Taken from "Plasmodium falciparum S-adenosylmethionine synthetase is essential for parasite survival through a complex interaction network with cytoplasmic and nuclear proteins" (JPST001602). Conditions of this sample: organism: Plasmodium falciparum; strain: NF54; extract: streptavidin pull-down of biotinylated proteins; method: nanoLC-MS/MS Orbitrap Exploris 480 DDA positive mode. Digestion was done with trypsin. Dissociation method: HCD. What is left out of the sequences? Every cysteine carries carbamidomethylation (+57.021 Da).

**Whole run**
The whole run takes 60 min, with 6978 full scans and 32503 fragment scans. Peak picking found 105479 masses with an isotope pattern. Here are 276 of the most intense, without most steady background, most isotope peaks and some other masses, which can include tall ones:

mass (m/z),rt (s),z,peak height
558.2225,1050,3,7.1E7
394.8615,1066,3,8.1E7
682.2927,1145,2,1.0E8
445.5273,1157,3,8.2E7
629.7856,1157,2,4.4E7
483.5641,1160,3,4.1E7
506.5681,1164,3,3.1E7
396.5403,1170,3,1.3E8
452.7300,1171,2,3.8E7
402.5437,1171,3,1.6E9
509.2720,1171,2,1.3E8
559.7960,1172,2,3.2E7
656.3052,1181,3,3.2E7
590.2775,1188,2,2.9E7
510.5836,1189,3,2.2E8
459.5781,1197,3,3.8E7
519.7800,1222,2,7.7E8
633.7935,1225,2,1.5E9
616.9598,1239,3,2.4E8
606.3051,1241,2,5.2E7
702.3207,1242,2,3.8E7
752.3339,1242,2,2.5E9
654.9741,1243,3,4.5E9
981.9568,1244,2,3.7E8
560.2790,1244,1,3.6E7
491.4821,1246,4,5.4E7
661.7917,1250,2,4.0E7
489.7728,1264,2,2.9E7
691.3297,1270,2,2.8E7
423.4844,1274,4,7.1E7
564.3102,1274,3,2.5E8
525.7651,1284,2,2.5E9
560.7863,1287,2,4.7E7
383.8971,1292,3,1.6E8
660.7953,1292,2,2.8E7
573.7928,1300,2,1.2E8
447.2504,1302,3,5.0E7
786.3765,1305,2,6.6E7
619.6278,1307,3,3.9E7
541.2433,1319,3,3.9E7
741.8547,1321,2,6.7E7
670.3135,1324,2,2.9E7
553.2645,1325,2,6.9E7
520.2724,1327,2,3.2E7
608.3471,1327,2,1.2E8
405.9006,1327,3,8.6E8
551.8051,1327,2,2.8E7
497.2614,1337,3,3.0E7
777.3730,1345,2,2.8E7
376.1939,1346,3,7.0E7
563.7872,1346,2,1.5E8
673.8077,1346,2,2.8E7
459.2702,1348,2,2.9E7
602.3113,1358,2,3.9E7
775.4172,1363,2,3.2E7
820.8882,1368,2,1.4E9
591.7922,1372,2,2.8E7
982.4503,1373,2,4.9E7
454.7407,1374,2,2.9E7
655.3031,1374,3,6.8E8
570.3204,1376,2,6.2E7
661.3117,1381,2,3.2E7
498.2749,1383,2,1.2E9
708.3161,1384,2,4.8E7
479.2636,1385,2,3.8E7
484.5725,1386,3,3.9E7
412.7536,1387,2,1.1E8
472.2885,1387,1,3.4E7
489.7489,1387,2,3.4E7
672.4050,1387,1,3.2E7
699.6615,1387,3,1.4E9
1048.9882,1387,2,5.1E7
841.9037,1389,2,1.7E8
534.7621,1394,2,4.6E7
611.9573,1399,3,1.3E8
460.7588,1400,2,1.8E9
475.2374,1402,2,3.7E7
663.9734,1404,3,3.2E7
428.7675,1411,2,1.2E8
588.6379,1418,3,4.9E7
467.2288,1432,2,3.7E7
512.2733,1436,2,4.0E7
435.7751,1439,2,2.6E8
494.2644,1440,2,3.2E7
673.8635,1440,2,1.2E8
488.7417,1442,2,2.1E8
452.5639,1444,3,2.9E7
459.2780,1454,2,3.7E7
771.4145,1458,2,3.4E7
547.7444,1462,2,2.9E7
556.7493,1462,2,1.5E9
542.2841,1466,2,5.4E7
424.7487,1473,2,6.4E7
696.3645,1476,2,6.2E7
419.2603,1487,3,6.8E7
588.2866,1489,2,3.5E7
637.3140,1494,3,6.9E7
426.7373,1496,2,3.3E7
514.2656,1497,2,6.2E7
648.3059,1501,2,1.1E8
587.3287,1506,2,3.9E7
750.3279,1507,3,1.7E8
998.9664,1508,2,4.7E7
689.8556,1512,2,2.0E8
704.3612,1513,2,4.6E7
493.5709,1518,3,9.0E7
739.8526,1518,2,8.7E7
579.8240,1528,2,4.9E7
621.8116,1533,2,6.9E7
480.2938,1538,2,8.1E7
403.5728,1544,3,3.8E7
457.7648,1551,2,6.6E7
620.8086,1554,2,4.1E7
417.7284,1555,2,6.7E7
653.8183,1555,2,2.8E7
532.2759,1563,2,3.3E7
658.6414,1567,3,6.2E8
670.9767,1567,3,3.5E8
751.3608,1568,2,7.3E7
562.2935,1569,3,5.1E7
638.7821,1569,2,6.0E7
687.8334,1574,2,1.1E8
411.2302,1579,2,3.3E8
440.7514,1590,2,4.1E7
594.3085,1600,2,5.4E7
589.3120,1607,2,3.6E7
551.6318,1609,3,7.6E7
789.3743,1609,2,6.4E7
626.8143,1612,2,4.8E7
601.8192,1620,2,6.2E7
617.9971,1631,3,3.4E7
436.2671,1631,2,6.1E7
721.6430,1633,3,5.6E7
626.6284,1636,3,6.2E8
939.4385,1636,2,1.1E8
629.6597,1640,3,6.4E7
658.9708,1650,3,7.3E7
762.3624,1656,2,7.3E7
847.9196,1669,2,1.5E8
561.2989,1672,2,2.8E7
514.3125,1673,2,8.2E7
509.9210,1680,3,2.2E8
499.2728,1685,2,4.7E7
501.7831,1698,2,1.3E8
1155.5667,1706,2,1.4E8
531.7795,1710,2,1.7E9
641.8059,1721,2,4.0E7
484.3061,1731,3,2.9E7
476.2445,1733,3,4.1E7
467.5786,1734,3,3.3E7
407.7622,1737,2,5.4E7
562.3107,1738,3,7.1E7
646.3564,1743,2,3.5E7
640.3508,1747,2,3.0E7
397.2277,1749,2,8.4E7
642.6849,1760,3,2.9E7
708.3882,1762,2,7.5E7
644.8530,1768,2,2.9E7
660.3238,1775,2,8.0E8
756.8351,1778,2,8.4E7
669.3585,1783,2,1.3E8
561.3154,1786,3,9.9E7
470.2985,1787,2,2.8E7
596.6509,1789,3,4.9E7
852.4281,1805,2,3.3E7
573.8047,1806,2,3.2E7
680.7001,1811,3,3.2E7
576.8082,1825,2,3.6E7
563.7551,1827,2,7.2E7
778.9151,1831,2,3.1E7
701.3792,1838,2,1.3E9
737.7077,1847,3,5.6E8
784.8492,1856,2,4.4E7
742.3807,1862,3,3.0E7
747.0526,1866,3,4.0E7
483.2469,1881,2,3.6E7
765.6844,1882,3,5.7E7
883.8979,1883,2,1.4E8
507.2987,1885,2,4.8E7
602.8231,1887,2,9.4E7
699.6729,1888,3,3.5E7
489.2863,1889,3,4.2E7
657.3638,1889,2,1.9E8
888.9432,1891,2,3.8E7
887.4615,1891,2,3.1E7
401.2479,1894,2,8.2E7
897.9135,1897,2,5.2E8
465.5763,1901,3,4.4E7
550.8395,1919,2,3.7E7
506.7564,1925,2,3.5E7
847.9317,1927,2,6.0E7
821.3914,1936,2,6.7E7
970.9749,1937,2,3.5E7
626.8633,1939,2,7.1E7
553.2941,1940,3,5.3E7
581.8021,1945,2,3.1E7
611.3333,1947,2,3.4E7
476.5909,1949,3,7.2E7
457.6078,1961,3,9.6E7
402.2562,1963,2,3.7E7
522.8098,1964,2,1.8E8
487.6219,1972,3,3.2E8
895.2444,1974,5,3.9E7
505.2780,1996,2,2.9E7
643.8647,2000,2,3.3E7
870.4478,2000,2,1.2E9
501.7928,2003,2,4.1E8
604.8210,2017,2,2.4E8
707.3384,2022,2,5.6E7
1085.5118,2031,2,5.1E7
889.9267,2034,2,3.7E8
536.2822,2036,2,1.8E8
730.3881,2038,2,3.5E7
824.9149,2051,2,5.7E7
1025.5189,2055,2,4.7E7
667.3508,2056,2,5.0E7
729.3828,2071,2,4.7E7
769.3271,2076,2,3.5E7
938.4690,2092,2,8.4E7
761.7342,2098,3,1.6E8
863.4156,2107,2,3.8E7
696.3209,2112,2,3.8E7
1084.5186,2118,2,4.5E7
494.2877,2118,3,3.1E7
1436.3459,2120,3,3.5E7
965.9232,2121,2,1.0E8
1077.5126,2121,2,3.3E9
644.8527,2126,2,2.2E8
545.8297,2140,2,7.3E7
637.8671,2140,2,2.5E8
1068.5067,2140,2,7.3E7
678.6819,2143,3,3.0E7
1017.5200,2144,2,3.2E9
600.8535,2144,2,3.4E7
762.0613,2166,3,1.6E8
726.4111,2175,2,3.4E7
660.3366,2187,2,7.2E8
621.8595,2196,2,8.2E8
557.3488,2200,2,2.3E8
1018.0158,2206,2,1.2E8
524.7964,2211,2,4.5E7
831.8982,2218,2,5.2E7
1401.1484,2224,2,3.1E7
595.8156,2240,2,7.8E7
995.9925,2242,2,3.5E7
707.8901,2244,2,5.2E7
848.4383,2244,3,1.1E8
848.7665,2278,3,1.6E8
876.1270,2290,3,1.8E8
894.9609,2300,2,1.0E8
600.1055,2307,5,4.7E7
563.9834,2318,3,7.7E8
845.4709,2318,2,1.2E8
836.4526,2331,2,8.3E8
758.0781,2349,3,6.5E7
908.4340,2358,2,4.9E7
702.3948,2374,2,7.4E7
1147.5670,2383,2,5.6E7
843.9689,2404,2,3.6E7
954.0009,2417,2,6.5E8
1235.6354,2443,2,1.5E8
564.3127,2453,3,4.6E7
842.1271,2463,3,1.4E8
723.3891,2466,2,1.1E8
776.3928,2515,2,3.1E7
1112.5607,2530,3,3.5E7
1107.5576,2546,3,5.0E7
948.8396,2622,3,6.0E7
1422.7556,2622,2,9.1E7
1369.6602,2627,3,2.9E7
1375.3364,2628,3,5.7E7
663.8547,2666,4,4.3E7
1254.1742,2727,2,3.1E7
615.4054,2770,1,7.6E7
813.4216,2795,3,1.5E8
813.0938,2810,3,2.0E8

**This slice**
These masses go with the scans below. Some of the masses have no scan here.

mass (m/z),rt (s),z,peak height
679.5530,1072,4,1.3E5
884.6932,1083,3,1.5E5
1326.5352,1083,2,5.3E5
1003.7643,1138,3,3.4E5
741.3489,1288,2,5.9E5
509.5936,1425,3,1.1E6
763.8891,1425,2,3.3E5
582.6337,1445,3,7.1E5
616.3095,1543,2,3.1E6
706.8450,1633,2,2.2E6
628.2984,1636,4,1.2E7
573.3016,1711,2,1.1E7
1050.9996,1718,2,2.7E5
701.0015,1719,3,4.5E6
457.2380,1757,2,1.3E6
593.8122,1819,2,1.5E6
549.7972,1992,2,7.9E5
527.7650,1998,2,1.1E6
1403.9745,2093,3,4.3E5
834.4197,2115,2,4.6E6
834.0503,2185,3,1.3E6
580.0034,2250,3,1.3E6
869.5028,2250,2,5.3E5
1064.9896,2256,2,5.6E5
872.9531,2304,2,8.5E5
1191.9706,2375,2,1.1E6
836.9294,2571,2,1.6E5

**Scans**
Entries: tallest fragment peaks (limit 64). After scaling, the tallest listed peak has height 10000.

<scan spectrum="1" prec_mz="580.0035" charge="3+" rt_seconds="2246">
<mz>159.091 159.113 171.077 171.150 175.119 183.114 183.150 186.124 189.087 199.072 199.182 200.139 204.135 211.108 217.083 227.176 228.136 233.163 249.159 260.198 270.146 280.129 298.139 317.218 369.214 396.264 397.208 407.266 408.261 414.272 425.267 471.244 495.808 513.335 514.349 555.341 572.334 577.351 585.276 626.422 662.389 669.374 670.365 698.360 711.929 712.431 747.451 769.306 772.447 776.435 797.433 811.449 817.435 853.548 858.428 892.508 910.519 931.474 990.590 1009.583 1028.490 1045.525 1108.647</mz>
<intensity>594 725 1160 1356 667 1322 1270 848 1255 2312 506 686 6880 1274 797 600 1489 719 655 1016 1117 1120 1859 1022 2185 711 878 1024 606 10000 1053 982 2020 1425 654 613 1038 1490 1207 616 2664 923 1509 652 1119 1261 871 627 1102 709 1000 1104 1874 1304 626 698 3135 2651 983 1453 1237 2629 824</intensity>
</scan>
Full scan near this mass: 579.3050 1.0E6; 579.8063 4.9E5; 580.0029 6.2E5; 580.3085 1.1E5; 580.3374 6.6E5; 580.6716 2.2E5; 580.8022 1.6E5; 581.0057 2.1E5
Proposed sequence: ESVVYGLHNLLVPIGK (confidence 99%)
Fragment matches: 204.135 -> y2 | 317.218 -> y3 | 159.113 -> y3(2+) | 414.272 -> y4 | 513.335 -> y5 | 626.422 -> y6 | 853.548 -> y8 | 990.590 -> y9 | 495.808 -> y9(2+) | 662.389 -> y12(2+) | 711.929 -> y13(2+) | 217.083 -> b2 | 186.124 -> y2-H2O | 199.072 -> b2-H2O | 298.139 -> b3-H2O | 397.208 -> b4-H2O | 189.087 -> a2 | 199.182 -> int LL-CO | 200.139 -> int NL-CO | 227.176 -> int LL | 228.136 -> int NL | 712.431 -> y13(2+) M+1

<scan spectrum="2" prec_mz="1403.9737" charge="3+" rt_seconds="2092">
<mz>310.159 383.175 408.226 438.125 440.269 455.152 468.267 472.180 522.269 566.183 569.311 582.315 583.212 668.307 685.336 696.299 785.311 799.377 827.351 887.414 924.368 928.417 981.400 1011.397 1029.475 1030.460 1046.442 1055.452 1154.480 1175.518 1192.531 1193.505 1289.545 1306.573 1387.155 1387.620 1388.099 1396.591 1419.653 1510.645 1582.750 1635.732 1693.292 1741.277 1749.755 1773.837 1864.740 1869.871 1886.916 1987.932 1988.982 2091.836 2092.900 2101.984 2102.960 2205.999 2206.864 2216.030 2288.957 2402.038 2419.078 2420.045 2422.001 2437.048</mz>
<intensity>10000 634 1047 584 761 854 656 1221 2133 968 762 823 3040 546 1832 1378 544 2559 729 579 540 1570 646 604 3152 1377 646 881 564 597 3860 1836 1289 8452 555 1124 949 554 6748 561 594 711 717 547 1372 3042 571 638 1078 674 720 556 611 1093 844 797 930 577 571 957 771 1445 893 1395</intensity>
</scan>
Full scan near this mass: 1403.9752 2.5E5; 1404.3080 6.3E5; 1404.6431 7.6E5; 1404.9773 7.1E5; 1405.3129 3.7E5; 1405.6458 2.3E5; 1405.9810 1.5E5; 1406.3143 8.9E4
Proposed sequence: QDNNQLNNSMENHNINDLNTLK[Biotin]INYTENYNFNK (confidence 40%)
Fragment matches: 408.226 -> y3 | 522.269 -> y4 | 685.336 -> y5 | 799.377 -> y6 | 928.417 -> y7 | 1029.475 -> y8 | 1192.531 -> y9 | 1306.573 -> y10 | 1419.653 -> y11 | 1773.837 -> y12 | 887.414 -> y12(2+) | 1886.916 -> y13 | 1987.932 -> y14 | 2101.984 -> y15 | 1869.871 -> y29(2+) | 472.180 -> b4 | 827.351 -> b7 | 2437.048 -> b21 | 668.307 -> y5-NH3 | 1175.518 -> y9-NH3 | 1289.545 -> y10-NH3 | 1582.750 -> y24-H2O(2+) | 455.152 -> b4-NH3 | 583.212 -> b5-NH3 | 696.299 -> b6-NH3 | 924.368 -> b8-NH3 | 1749.755 -> b15-NH3 | 1046.442 -> b18-NH3(2+) | 2419.078 -> b21-H2O | 2420.045 -> b21-NH3 | 1387.620 -> b22-NH3(2+) | 440.269 -> int LK[Biotin]-CO | 468.267 -> int LK[Biotin] | 569.311 -> int TLK[Biotin]

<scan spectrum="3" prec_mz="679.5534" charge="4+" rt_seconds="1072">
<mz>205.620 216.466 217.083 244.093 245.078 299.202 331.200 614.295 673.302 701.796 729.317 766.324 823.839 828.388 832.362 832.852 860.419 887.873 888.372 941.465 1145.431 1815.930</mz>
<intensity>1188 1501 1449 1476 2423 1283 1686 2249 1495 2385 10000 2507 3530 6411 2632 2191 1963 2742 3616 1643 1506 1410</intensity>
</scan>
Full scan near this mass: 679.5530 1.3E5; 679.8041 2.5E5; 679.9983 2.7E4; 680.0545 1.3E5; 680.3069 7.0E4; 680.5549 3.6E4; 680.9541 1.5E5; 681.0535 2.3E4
Proposed sequence: DEAKDEAKEEQEEDQLVDENSHK (confidence 90%)
Fragment matches: 614.295 -> y5 | 729.317 -> y6 | 828.388 -> y7 | 941.465 -> y8 | 245.078 -> b2 | 701.796 -> b12(2+) | 766.324 -> b13(2+) | 823.839 -> b14(2+) | 887.873 -> b15(2+) | 217.083 -> a2 | 244.093 -> int DQ | 888.372 -> b15(2+) M+1

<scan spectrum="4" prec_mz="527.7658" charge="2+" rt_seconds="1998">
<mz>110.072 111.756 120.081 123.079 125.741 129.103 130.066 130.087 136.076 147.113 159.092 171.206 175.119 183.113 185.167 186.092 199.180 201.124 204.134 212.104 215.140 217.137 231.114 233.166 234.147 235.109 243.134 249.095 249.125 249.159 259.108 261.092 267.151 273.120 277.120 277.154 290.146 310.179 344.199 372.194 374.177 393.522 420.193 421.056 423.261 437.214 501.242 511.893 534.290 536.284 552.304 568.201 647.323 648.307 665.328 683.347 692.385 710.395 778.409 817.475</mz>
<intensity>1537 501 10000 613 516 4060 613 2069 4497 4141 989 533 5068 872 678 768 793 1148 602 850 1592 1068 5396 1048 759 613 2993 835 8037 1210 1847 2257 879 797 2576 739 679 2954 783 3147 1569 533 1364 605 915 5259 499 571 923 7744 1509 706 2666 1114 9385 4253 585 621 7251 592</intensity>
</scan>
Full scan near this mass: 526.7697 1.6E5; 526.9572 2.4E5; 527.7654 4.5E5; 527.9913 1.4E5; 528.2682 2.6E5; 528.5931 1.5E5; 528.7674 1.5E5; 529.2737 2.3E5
Proposed sequence: EFLEVFDR (confidence 99%)
Fragment matches: 175.119 -> y1 | 290.146 -> y2 | 437.214 -> y3 | 536.284 -> y4 | 665.328 -> y5 | 778.409 -> y6 | 277.120 -> b2 | 273.120 -> y2-NH3 | 420.193 -> y3-NH3 | 647.323 -> y5-H2O | 648.307 -> y5-NH3 | 259.108 -> b2-H2O | 372.194 -> b3-H2O | 249.125 -> a2 | 215.140 -> int LE-CO | 243.134 -> int LE | 120.081 -> F immonium

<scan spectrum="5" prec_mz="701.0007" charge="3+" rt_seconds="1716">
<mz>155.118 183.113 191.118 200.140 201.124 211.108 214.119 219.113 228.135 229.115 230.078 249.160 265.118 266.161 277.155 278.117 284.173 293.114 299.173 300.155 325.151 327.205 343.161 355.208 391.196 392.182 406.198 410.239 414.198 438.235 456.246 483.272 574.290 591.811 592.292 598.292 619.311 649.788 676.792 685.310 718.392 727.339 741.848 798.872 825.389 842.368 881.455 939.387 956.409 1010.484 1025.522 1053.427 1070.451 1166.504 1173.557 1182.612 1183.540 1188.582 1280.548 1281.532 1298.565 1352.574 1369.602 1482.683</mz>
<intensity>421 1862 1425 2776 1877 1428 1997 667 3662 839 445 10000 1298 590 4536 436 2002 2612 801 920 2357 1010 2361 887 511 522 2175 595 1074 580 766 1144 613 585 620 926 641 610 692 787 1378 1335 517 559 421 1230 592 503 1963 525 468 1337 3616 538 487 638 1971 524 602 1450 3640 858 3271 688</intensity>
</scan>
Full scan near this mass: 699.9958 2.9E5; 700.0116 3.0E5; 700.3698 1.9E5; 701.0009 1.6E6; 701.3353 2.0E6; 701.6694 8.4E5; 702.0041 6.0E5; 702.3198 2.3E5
Proposed sequence: IYEVNLADLNNDEDQAHK (confidence 99%)
Fragment matches: 284.173 -> y2 | 355.208 -> y3 | 483.272 -> y4 | 598.292 -> y5 | 727.339 -> y6 | 842.368 -> y7 | 956.409 -> y8 | 1070.451 -> y9 | 1183.540 -> y10 | 1298.565 -> y11 | 649.788 -> y11(2+) | 1369.602 -> y12 | 685.310 -> y12(2+) | 1482.683 -> y13 | 741.848 -> y13(2+) | 798.872 -> y14(2+) | 277.155 -> b2 | 406.198 -> b3 | 619.311 -> b5 | 266.161 -> y2-H2O | 939.387 -> y8-NH3 | 1053.427 -> y9-NH3 | 1166.504 -> y10-NH3 | 1280.548 -> y11-H2O | 1281.532 -> y11-NH3 | 1352.574 -> y12-NH3 | 676.792 -> y12-NH3(2+) | 249.160 -> a2 | 200.140 -> int NL-CO | 214.119 -> int VN | 228.135 -> int NL | 230.078 -> int ND | 265.118 -> int YE-CO | 293.114 -> int YE | 299.173 -> int NLA | 300.155 -> int LAD | 325.151 -> int EVN-H2O | 327.205 -> int VNL | 343.161 -> int EVN | 392.182 -> int YEV | 414.198 -> int NLAD | 456.246 -> int EVNL

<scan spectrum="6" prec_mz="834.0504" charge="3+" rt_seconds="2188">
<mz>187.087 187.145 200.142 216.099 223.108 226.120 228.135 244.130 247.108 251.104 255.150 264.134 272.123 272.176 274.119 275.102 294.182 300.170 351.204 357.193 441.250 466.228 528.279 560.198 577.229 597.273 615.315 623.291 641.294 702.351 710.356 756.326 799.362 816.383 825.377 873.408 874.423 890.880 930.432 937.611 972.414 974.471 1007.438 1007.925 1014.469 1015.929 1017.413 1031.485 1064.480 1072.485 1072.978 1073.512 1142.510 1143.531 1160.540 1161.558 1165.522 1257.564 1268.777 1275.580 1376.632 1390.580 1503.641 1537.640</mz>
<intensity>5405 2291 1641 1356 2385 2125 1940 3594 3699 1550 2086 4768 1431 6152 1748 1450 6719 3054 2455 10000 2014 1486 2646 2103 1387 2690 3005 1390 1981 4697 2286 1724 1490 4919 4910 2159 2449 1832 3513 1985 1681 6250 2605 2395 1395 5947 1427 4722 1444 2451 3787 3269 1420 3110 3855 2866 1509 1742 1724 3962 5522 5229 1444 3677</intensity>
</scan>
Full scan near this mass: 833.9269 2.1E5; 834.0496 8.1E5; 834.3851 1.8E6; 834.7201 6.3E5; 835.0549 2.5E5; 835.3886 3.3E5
Proposed sequence: GLWLSYDKFDDETNNSSSFFK (confidence 99%)
Fragment matches: 294.182 -> y2 | 441.250 -> y3 | 528.279 -> y4 | 615.315 -> y5 | 702.351 -> y6 | 816.383 -> y7 | 930.432 -> y8 | 1031.485 -> y9 | 1160.540 -> y10 | 1390.580 -> y12 | 1537.640 -> y13 | 890.880 -> y15(2+) | 972.414 -> y16(2+) | 1015.929 -> y17(2+) | 1072.485 -> y18(2+) | 1165.522 -> y19(2+) | 357.193 -> b3 | 799.362 -> y7-NH3 | 1014.469 -> y9-NH3 | 1142.510 -> y10-H2O | 1007.438 -> y17-NH3(2+) | 1072.978 -> y18(2+) M+1
Likely co-fragmented peptide: QYTDSVTYLMDGFK/2 at m/z 834.39, with 351.204 -> y3 | 466.228 -> y4 | 597.273 -> y5 | 710.356 -> y6 | 974.471 -> y8

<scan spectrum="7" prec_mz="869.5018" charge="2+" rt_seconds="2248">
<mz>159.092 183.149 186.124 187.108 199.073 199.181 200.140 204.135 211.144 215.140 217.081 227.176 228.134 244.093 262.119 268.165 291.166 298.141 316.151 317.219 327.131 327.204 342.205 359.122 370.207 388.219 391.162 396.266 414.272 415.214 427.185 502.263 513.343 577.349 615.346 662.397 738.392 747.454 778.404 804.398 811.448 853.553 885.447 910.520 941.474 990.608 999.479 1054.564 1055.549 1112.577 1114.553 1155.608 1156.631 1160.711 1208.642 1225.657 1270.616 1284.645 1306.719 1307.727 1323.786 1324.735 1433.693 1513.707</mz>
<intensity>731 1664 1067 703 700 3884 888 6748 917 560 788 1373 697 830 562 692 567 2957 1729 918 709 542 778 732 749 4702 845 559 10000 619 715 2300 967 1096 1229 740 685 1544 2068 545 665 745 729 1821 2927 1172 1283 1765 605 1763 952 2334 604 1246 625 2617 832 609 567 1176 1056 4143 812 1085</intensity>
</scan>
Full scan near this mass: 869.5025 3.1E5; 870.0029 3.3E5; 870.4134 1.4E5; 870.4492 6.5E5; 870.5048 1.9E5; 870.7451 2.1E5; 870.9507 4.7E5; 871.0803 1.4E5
Same neutral mass as scan 1, at another charge and at about the same time. Recurring here: scan 1's b2, y2, y3, y4, y5, y8, y9 and y12(2+).
Proposed sequence: ESVVYGLHNLLVPIGK (confidence 99%)
Fragment matches: 204.135 -> y2 | 317.219 -> y3 | 414.272 -> y4 | 513.343 -> y5 | 853.553 -> y8 | 990.608 -> y9 | 1160.711 -> y11 | 1323.786 -> y12 | 662.397 -> y12(2+) | 217.081 -> b2 | 316.151 -> b3 | 415.214 -> b4 | 885.447 -> b8 | 999.479 -> b9 | 1112.577 -> b10 | 1225.657 -> b11 | 1324.735 -> b12 | 186.124 -> y2-H2O | 187.108 -> y2-NH3 | 199.073 -> b2-H2O | 298.141 -> b3-H2O | 1208.642 -> b11-NH3 | 1306.719 -> b12-H2O | 183.149 -> int PI-CO | 200.140 -> int NL-CO | 211.144 -> int PI | 228.134 -> int NL | 268.165 -> int PIG
Likely co-fragmented peptide: LLDNETLYYLNPSGK/2 at m/z 870.45, with 227.176 -> b2 | 291.166 -> y3 | 342.205 -> b3 | 388.219 -> y4 | 502.263 -> y5 | 615.346 -> y6 | 941.474 -> y8 | 1054.564 -> y9 | 1155.608 -> y10 | 1284.645 -> y11

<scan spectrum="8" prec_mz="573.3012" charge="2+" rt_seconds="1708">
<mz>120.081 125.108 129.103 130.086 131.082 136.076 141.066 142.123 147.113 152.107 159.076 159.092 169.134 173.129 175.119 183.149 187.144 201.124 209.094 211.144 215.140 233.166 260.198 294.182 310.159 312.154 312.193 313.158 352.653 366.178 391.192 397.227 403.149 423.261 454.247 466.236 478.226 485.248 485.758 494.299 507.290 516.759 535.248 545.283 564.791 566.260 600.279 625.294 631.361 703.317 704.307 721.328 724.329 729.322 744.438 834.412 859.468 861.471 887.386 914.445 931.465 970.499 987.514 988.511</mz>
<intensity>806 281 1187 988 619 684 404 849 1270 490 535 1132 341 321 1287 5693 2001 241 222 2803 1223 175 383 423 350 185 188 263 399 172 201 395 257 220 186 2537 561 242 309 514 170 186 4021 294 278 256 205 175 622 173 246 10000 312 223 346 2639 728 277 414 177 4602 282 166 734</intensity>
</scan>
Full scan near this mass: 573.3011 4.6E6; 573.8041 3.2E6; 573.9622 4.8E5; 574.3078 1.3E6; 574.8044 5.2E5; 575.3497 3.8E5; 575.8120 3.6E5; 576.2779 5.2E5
Proposed sequence: LTPLWGSTDR (confidence 99%)
Fragment matches: 175.119 -> y1 | 391.192 -> y3 | 478.226 -> y4 | 535.248 -> y5 | 721.328 -> y6 | 834.412 -> y7 | 931.465 -> y8 | 466.236 -> y8(2+) | 516.759 -> y9(2+) | 215.140 -> b2 | 312.193 -> b3 | 703.317 -> y6-H2O | 704.307 -> y6-NH3 | 352.653 -> y6-NH3(2+) | 914.445 -> y8-NH3 | 294.182 -> b3-H2O | 187.144 -> a2 | 564.791 -> precursor-NH3(2+) | 183.149 -> int PL-CO | 211.144 -> int PL | 397.227 -> int PLW | 454.247 -> int PLWG | 159.092 -> W immonium

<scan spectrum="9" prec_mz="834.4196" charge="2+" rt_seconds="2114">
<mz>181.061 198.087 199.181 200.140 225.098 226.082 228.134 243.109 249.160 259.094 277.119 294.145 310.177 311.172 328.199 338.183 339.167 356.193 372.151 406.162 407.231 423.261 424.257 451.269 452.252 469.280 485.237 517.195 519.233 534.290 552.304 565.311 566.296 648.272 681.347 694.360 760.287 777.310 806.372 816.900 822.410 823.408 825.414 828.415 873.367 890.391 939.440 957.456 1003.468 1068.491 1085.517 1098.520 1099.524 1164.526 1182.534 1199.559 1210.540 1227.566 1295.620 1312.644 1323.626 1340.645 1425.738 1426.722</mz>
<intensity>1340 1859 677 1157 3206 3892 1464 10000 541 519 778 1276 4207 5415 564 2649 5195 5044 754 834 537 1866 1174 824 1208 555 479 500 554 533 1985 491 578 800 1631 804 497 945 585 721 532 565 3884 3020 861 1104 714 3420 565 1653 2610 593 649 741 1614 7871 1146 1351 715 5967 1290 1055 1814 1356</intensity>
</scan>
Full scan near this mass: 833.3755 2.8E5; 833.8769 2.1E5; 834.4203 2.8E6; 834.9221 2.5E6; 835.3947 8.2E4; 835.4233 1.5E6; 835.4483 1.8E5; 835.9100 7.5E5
Proposed sequence: QNILNQEFEELYK (confidence 99%)
Fragment matches: 310.177 -> y2 | 423.261 -> y3 | 552.304 -> y4 | 681.347 -> y5 | 828.415 -> y6 | 957.456 -> y7 | 1085.517 -> y8 | 1199.559 -> y9 | 1312.644 -> y10 | 1425.738 -> y11 | 243.109 -> b2 | 356.193 -> b3 | 469.280 -> b4 | 534.290 -> y4-H2O | 939.440 -> y7-H2O | 1068.491 -> y8-NH3 | 1182.534 -> y9-NH3 | 1295.620 -> y10-NH3 | 225.098 -> b2-H2O | 226.082 -> b2-NH3 | 338.183 -> b3-H2O | 339.167 -> b3-NH3 | 451.269 -> b4-H2O | 452.252 -> b4-NH3 | 565.311 -> b5-H2O | 566.296 -> b5-NH3 | 694.360 -> b6-NH3 | 822.410 -> b7-H2O | 1098.520 -> b9-H2O | 1227.566 -> b10-H2O | 1340.645 -> b11-H2O | 328.199 -> a3 | 825.414 -> precursor-H2O(2+) | 200.140 -> int NI-CO | 228.134 -> int NI | 259.094 -> int EE | 277.119 -> int EF | 372.151 -> int NQE | 406.162 -> int EFE | 485.237 -> int LNQE | 823.408 -> b7-H2O M+1 | 1099.524 -> b9-H2O M+1

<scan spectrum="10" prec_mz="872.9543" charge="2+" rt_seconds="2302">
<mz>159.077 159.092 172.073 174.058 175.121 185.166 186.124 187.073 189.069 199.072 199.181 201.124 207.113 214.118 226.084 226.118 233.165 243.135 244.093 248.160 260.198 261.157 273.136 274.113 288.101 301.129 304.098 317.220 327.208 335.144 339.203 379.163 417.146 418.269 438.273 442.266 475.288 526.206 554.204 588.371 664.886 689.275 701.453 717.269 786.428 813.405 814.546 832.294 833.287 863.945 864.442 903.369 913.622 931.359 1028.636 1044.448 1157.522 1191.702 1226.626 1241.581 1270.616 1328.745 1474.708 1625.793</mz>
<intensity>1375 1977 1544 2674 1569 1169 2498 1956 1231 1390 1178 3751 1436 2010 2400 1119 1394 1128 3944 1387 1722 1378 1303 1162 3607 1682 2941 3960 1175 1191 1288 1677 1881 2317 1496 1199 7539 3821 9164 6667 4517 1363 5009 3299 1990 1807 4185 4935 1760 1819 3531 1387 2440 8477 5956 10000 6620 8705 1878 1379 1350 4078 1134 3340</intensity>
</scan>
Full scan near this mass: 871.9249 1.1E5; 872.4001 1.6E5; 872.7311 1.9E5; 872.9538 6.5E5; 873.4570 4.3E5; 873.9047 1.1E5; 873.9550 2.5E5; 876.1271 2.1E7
Proposed sequence: [Acetyl]-MNEHYDVIILGTGLK (confidence 99%)
Fragment matches: 260.198 -> y2 | 317.220 -> y3 | 418.269 -> y4 | 475.288 -> y5 | 588.371 -> y6 | 701.453 -> y7 | 814.546 -> y8 | 913.622 -> y9 | 1028.636 -> y10 | 1191.702 -> y11 | 1328.745 -> y12 | 664.886 -> y12(2+) | 786.428 -> y14(2+) | 174.058 -> b1 | 288.101 -> b2 | 417.146 -> b3 | 554.204 -> b4 | 717.269 -> b5 | 832.294 -> b6 | 931.359 -> b7 | 1044.448 -> b8 | 1157.522 -> b9 | 1270.616 -> b10 | 526.206 -> a4 | 689.275 -> a5 | 903.369 -> a7 | 863.945 -> precursor-H2O(2+) | 864.442 -> precursor-NH3(2+) | 159.077 -> int GT | 226.084 -> int NE-H2O | 244.093 -> int NE | 273.136 -> int HY-CO | 301.129 -> int HY

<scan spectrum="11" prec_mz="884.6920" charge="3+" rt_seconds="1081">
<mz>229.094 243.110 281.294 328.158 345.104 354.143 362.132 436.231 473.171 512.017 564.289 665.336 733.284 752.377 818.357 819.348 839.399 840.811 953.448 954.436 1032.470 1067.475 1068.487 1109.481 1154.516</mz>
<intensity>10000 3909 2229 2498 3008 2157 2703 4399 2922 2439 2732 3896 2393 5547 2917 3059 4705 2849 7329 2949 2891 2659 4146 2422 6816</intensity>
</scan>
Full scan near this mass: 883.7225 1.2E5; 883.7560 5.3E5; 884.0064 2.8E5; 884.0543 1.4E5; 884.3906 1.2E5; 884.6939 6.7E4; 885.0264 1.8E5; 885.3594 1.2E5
Proposed sequence: DDNQYNQNNDNYSNNSSTQNFR (confidence 90%)
Fragment matches: 436.231 -> y3 | 564.289 -> y4 | 665.336 -> y5 | 752.377 -> y6 | 839.399 -> y7 | 953.448 -> y8 | 1067.475 -> y9 | 1154.516 -> y10 | 345.104 -> b3 | 473.171 -> b4 | 229.094 -> int NN | 243.110 -> int NQ

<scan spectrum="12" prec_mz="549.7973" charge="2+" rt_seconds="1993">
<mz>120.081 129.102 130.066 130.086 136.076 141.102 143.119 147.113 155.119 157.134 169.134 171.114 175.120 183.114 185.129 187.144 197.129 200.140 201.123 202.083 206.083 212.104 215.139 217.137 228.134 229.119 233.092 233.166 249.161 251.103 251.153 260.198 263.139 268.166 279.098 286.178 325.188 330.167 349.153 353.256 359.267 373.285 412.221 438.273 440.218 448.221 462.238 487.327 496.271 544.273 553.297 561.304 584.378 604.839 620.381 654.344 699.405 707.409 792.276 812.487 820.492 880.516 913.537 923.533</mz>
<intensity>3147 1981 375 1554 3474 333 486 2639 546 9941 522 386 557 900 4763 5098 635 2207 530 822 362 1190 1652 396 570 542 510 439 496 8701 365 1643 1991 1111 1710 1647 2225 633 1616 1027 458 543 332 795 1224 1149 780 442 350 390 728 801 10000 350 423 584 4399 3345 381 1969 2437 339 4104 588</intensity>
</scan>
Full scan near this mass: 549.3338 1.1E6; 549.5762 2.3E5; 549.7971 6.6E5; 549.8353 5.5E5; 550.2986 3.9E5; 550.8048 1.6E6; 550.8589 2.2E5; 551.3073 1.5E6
Proposed sequence: DYISNFVIK (confidence 99%)
Fragment matches: 147.113 -> y1 | 260.198 -> y2 | 359.267 -> y3 | 620.381 -> y5 | 707.409 -> y6 | 820.492 -> y7 | 279.098 -> b2 | 129.102 -> y1-H2O | 130.086 -> y1-NH3 | 251.103 -> a2 | 349.153 -> int SNF | 448.221 -> int SNFV | 462.238 -> int ISNF | 120.081 -> F immonium | 136.076 -> Y immonium
Likely co-fragmented peptide: ALTIDPNLLK/2 at m/z 549.33, with 185.129 -> b2 | 286.178 -> b3 | 487.327 -> y4 | 584.378 -> y5 | 699.405 -> y6 | 812.487 -> y7 | 913.537 -> y8

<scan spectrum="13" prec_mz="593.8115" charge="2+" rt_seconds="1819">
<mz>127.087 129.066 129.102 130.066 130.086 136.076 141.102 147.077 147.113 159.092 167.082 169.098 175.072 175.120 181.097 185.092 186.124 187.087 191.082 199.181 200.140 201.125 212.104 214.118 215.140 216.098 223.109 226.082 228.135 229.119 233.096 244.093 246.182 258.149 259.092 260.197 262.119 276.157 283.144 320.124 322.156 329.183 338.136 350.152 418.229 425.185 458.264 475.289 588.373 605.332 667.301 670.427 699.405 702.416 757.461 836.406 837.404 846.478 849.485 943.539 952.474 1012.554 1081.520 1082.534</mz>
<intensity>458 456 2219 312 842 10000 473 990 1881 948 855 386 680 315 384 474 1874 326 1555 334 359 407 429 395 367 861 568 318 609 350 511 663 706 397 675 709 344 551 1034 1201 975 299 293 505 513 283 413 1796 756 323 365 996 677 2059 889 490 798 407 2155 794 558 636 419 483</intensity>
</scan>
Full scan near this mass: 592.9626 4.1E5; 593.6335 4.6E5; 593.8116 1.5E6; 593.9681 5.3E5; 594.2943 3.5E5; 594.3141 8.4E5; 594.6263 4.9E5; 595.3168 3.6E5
Proposed sequence: SSYFNISQLK (confidence 99%)
Fragment matches: 147.113 -> y1 | 260.197 -> y2 | 475.289 -> y4 | 588.373 -> y5 | 702.416 -> y6 | 849.485 -> y7 | 1012.554 -> y8 | 175.072 -> b2 | 338.136 -> b3 | 129.102 -> y1-H2O | 130.086 -> y1-NH3 | 458.264 -> y4-NH3 | 320.124 -> b3-H2O | 147.077 -> a2 | 200.140 -> int NI-CO | 201.125 -> int IS | 216.098 -> int SQ | 228.135 -> int NI | 262.119 -> int FN | 329.183 -> int ISQ | 425.185 -> int YFN | 136.076 -> Y immonium

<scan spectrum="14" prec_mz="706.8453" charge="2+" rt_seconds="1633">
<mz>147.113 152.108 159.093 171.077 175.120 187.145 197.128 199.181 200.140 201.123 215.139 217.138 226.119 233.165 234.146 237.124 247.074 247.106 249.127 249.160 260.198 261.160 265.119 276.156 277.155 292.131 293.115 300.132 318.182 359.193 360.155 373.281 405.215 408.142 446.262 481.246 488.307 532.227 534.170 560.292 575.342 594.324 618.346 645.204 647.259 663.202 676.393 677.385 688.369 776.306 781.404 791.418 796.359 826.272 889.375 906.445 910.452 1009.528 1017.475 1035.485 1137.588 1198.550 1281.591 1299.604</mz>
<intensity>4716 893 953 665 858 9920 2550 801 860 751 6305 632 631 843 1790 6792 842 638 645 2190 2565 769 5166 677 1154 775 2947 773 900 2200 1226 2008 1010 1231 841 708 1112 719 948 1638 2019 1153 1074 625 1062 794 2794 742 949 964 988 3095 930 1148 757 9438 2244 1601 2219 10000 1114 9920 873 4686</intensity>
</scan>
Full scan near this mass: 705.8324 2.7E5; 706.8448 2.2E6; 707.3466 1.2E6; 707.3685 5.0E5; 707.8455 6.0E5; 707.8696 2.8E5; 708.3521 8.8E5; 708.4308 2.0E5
Proposed sequence: ITYEDDTSDLLK (confidence 99%)
Fragment matches: 147.113 -> y1 | 260.198 -> y2 | 373.281 -> y3 | 488.307 -> y4 | 575.342 -> y5 | 676.393 -> y6 | 791.418 -> y7 | 906.445 -> y8 | 1035.485 -> y9 | 1198.550 -> y10 | 1299.604 -> y11 | 215.139 -> b2 | 1017.475 -> y9-H2O | 1281.591 -> y11-H2O | 197.128 -> b2-H2O | 187.145 -> a2 | 237.124 -> int TY-CO | 247.106 -> int TY-H2O | 265.119 -> int TY | 293.115 -> int YE | 408.142 -> int YED

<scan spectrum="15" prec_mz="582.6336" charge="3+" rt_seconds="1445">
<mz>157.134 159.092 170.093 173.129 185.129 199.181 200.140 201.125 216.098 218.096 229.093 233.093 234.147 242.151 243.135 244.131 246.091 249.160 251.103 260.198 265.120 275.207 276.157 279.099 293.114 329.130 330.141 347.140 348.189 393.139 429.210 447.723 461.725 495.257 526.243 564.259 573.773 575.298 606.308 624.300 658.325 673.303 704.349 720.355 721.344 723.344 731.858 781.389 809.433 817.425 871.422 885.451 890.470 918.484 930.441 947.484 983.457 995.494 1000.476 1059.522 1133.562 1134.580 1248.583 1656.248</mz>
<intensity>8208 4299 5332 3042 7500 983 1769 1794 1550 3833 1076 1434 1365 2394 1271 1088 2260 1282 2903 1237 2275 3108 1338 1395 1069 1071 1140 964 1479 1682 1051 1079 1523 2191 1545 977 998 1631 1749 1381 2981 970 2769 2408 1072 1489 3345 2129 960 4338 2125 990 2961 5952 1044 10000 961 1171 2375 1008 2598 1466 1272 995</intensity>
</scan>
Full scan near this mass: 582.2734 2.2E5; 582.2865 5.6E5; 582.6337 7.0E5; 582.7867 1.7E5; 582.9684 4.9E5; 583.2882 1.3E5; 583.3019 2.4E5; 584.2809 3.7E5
Proposed sequence: LAVTNNWGGINSEDKK (confidence 99%)
Fragment matches: 275.207 -> y2 | 606.308 -> y5 | 720.355 -> y6 | 890.470 -> y8 | 947.484 -> y9 | 1133.562 -> y10 | 624.300 -> y11(2+) | 731.858 -> y13(2+) | 781.389 -> y14(2+) | 185.129 -> b2 | 930.441 -> y9-NH3 | 723.344 -> y13-NH3(2+) | 157.134 -> a2 | 330.141 -> int TNN | 429.210 -> int VTNN | 159.092 -> W immonium

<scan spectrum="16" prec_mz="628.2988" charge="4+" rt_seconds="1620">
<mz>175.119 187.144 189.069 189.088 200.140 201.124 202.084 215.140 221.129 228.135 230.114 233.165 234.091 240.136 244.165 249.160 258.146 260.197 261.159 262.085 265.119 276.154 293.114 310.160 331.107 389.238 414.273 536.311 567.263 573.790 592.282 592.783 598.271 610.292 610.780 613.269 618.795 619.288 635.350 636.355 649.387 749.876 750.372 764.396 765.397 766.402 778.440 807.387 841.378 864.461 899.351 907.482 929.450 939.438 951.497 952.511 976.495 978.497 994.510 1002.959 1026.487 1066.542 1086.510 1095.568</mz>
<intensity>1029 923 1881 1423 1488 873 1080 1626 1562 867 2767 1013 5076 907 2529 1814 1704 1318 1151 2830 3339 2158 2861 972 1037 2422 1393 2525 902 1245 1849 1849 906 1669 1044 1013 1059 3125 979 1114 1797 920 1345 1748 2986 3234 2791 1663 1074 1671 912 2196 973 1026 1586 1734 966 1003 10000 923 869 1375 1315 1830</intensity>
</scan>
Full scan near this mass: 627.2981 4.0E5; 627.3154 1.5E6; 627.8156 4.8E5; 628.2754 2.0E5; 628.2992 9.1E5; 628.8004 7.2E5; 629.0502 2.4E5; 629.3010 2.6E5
Proposed sequence: YELTFNEDSEIHEVKDDGEIK (confidence 90%)
Fragment matches: 260.197 -> y2 | 389.238 -> y3 | 749.876 -> y13(2+) | 807.387 -> y14(2+) | 293.114 -> b2 | 265.119 -> a2 | 750.372 -> y13(2+) M+1

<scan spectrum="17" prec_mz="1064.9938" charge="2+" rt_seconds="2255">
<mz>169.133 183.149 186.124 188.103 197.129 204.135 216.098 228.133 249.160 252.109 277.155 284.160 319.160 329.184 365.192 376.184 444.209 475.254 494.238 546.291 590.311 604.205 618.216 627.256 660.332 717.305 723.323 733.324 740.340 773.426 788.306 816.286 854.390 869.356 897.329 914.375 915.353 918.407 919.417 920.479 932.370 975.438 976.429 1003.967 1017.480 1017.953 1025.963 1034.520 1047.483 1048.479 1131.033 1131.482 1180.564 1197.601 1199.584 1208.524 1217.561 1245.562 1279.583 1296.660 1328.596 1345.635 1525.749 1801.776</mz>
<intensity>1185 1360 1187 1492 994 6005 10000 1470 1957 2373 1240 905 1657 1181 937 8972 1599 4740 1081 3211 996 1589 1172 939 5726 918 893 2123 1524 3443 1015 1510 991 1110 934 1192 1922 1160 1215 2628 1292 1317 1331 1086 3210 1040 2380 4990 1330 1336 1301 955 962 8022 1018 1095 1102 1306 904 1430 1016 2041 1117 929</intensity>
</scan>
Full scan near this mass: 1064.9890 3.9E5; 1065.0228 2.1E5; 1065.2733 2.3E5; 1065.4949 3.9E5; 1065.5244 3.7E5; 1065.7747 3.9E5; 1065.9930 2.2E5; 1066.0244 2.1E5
Proposed sequence: TNLDCDNVYNFLNAVGDGK (confidence 90%)
Fragment matches: 204.135 -> y2 | 319.160 -> y3 | 376.184 -> y4 | 475.254 -> y5 | 546.291 -> y6 | 660.332 -> y7 | 773.426 -> y8 | 920.479 -> y9 | 1034.520 -> y10 | 1197.601 -> y11 | 1296.660 -> y12 | 1525.749 -> y14 | 216.098 -> b2 | 329.184 -> b3 | 444.209 -> b4 | 932.370 -> b8 | 186.124 -> y2-H2O | 1017.480 -> y10-NH3 | 1180.564 -> y11-NH3 | 816.286 -> b7-NH3 | 914.375 -> b8-H2O | 915.353 -> b8-NH3 | 188.103 -> a2 | 228.133 -> int NL

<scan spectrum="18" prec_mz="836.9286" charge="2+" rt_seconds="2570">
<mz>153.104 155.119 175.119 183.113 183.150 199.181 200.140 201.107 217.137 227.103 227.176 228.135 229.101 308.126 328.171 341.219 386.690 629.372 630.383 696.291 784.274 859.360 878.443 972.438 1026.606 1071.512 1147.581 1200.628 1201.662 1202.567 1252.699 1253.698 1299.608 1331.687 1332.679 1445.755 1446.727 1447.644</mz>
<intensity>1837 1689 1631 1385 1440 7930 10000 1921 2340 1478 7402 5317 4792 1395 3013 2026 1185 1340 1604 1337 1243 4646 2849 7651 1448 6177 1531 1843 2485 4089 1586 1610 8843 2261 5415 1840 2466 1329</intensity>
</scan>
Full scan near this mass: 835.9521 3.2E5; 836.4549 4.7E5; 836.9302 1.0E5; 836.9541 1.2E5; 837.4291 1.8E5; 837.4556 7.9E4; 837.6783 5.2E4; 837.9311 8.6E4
Proposed sequence: LLFPMVLYNDEYR (confidence 99%)
Fragment matches: 175.119 -> y1 | 696.291 -> y5 | 859.360 -> y6 | 972.438 -> y7 | 1071.512 -> y8 | 1299.608 -> y10 | 227.176 -> b2 | 199.181 -> a2 | 201.107 -> int PM-CO | 229.101 -> int PM | 328.171 -> int PMV

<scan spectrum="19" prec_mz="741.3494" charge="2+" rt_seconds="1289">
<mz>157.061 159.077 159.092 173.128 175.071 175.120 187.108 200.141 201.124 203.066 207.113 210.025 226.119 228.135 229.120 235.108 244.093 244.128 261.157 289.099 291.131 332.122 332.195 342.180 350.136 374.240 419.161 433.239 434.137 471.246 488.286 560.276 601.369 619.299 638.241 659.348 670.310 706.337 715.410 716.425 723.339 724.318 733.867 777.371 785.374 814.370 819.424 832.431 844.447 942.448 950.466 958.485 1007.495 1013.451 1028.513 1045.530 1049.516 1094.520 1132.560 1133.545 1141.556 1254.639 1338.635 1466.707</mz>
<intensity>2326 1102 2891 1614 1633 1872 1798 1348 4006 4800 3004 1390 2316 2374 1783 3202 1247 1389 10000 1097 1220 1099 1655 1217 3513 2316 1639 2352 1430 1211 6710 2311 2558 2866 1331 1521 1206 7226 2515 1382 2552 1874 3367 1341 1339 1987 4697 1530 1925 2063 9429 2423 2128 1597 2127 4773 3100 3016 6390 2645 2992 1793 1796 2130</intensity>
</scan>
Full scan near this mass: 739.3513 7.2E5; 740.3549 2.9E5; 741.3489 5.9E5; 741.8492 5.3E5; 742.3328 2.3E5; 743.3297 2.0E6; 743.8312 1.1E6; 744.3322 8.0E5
Proposed sequence: SDFSSNENININK (confidence 99%)
Fragment matches: 261.157 -> y2 | 374.240 -> y3 | 488.286 -> y4 | 601.369 -> y5 | 715.410 -> y6 | 844.447 -> y7 | 958.485 -> y8 | 1045.530 -> y9 | 1132.560 -> y10 | 203.066 -> b2 | 350.136 -> b3 | 638.241 -> b6 | 244.128 -> y2-NH3 | 1028.513 -> y9-NH3 | 332.122 -> b3-H2O | 419.161 -> b4-H2O | 175.071 -> a2 | 342.180 -> int NIN

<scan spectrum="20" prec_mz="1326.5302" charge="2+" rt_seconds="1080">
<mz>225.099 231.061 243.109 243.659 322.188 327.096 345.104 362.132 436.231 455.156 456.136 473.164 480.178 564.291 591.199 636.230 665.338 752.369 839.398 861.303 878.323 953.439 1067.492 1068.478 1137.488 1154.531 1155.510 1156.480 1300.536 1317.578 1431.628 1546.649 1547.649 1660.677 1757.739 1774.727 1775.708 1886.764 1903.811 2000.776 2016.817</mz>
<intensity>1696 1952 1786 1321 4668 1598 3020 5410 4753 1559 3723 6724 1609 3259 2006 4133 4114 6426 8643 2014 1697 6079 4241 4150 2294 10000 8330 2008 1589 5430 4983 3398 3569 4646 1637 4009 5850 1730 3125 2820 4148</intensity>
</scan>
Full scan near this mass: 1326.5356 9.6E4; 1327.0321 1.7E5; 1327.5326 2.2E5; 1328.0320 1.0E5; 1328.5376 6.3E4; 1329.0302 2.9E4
Same neutral mass as scan 11, at another charge and at about the same time. Shared peaks include that scan's y3, y4, y5, y6, y7, y8, y9 and y10.
Proposed sequence: DDNQYNQNNDNYSNNSSTQNFR (confidence 99%)
Fragment matches: 322.188 -> y2 | 436.231 -> y3 | 564.291 -> y4 | 665.338 -> y5 | 752.369 -> y6 | 839.398 -> y7 | 953.439 -> y8 | 1067.492 -> y9 | 1154.531 -> y10 | 1317.578 -> y11 | 1431.628 -> y12 | 1546.649 -> y13 | 1660.677 -> y14 | 1774.727 -> y15 | 2016.817 -> y17 | 231.061 -> b2 | 345.104 -> b3 | 473.164 -> b4 | 636.230 -> b5 | 878.323 -> b7 | 1137.488 -> y10-NH3 | 1300.536 -> y11-NH3 | 1757.739 -> y15-NH3 | 327.096 -> b3-H2O | 455.156 -> b4-H2O | 456.136 -> b4-NH3 | 861.303 -> b7-NH3 | 243.109 -> int NQ | 1547.649 -> y13 M+1

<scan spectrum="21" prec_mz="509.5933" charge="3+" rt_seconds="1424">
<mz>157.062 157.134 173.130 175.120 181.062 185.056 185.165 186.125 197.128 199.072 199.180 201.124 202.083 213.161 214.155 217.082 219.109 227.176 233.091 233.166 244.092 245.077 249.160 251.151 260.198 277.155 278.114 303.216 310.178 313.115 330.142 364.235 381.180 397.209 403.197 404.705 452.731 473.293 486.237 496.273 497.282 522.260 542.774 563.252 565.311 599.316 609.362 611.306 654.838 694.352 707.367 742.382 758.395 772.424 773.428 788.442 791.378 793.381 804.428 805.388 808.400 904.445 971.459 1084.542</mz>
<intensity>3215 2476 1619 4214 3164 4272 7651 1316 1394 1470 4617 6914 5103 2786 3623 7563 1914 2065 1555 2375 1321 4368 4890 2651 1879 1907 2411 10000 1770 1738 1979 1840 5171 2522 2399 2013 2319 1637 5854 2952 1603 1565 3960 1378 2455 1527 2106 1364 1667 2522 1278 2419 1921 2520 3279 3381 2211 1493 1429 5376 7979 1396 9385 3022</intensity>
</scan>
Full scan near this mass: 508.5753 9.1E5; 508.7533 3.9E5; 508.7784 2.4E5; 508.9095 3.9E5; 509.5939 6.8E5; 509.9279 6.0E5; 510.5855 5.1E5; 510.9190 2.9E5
Proposed sequence: SNQIIYNEFDKR (confidence 99%)
Fragment matches: 175.120 -> y1 | 303.216 -> y2 | 565.311 -> y4 | 694.352 -> y5 | 808.400 -> y6 | 404.705 -> y6(2+) | 971.459 -> y7 | 486.237 -> y7(2+) | 1084.542 -> y8 | 542.774 -> y8(2+) | 599.316 -> y9(2+) | 202.083 -> b2 | 330.142 -> b3 | 791.378 -> y6-NH3 | 654.838 -> y10-NH3(2+) | 185.056 -> b2-NH3 | 313.115 -> b3-NH3

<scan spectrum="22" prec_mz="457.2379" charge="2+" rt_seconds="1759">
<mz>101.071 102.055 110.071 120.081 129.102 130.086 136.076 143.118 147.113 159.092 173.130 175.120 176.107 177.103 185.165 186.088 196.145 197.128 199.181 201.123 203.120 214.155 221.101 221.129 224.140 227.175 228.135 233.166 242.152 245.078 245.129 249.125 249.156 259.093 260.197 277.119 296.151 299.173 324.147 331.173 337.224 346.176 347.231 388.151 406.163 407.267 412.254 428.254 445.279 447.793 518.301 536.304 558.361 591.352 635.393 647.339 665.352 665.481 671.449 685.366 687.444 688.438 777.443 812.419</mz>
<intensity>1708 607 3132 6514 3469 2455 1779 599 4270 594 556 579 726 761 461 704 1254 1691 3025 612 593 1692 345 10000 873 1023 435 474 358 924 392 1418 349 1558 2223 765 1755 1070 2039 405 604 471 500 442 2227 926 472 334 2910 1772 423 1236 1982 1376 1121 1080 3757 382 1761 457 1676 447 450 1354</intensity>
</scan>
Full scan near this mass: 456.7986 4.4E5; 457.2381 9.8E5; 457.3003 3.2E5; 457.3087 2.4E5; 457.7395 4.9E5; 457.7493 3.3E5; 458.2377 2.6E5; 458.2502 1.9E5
Proposed sequence: TFEEFLK (confidence 99%)
Fragment matches: 147.113 -> y1 | 260.197 -> y2 | 407.267 -> y3 | 536.304 -> y4 | 665.352 -> y5 | 812.419 -> y6 | 249.125 -> b2 | 129.102 -> y1-H2O | 130.086 -> y1-NH3 | 518.301 -> y4-H2O | 647.339 -> y5-H2O | 221.129 -> a2 | 388.151 -> int FEE-H2O | 406.163 -> int FEE | 102.055 -> E immonium | 120.081 -> F immonium

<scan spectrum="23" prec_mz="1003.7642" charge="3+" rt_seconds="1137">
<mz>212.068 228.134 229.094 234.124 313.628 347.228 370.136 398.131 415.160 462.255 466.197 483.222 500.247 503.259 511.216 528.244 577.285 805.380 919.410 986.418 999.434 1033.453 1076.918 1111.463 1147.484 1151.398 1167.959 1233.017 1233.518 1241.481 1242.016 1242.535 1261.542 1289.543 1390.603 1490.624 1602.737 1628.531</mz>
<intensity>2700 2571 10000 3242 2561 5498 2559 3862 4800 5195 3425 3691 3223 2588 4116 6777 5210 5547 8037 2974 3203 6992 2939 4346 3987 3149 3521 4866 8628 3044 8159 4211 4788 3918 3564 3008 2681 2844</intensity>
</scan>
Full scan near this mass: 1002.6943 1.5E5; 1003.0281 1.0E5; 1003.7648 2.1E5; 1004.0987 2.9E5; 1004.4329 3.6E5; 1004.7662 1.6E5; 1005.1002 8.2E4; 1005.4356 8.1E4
Proposed sequence: GENNINFSQKEEENDNNNNNNDDSIK (confidence 90%)
Fragment matches: 347.228 -> y3 | 462.255 -> y4 | 577.285 -> y5 | 805.380 -> y7 | 919.410 -> y8 | 1033.453 -> y9 | 1147.484 -> y10 | 1261.542 -> y11 | 1490.624 -> y13 | 415.160 -> b4 | 528.244 -> b5 | 1390.603 -> b12 | 1233.017 -> y21-NH3(2+) | 1289.543 -> y22-NH3(2+) | 398.131 -> b4-NH3 | 511.216 -> b5-NH3 | 986.418 -> b9-H2O | 500.247 -> a5 | 228.134 -> int NI | 229.094 -> int NN | 1233.518 -> y21-NH3(2+) M+1

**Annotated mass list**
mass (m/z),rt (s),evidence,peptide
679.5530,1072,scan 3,DEAKDEAKEEQEEDQLVDENSHK
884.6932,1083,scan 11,DDNQYNQNNDNYSNNSSTQNFR
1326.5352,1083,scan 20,DDNQYNQNNDNYSNNSSTQNFR
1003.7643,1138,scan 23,GENNINFSQKEEENDNNNNNNDDSIK
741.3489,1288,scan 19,SDFSSNENININK
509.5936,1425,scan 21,SNQIIYNEFDKR
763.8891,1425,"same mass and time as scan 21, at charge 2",SNQIIYNEFDKR
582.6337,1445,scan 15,LAVTNNWGGINSEDKK
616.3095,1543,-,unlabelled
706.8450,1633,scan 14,ITYEDDTSDLLK
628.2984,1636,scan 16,YELTFNEDSEIHEVKDDGEIK
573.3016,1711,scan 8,LTPLWGSTDR
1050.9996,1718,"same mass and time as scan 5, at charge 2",IYEVNLADLNNDEDQAHK
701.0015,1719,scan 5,IYEVNLADLNNDEDQAHK
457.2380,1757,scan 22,TFEEFLK
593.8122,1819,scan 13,SSYFNISQLK
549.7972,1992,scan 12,DYISNFVIK
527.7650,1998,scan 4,EFLEVFDR
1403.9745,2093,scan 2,QDNNQLNNSMENHNINDLNTLK[Biotin]INYTENYNFNK (only a guess)
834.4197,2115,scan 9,QNILNQEFEELYK
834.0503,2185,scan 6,GLWLSYDKFDDETNNSSSFFK
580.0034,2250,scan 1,ESVVYGLHNLLVPIGK
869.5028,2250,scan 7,ESVVYGLHNLLVPIGK
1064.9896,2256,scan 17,TNLDCDNVYNFLNAVGDGK
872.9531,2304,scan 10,[Acetyl]-MNEHYDVIILGTGLK
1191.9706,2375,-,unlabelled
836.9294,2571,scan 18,LLFPMVLYNDEYR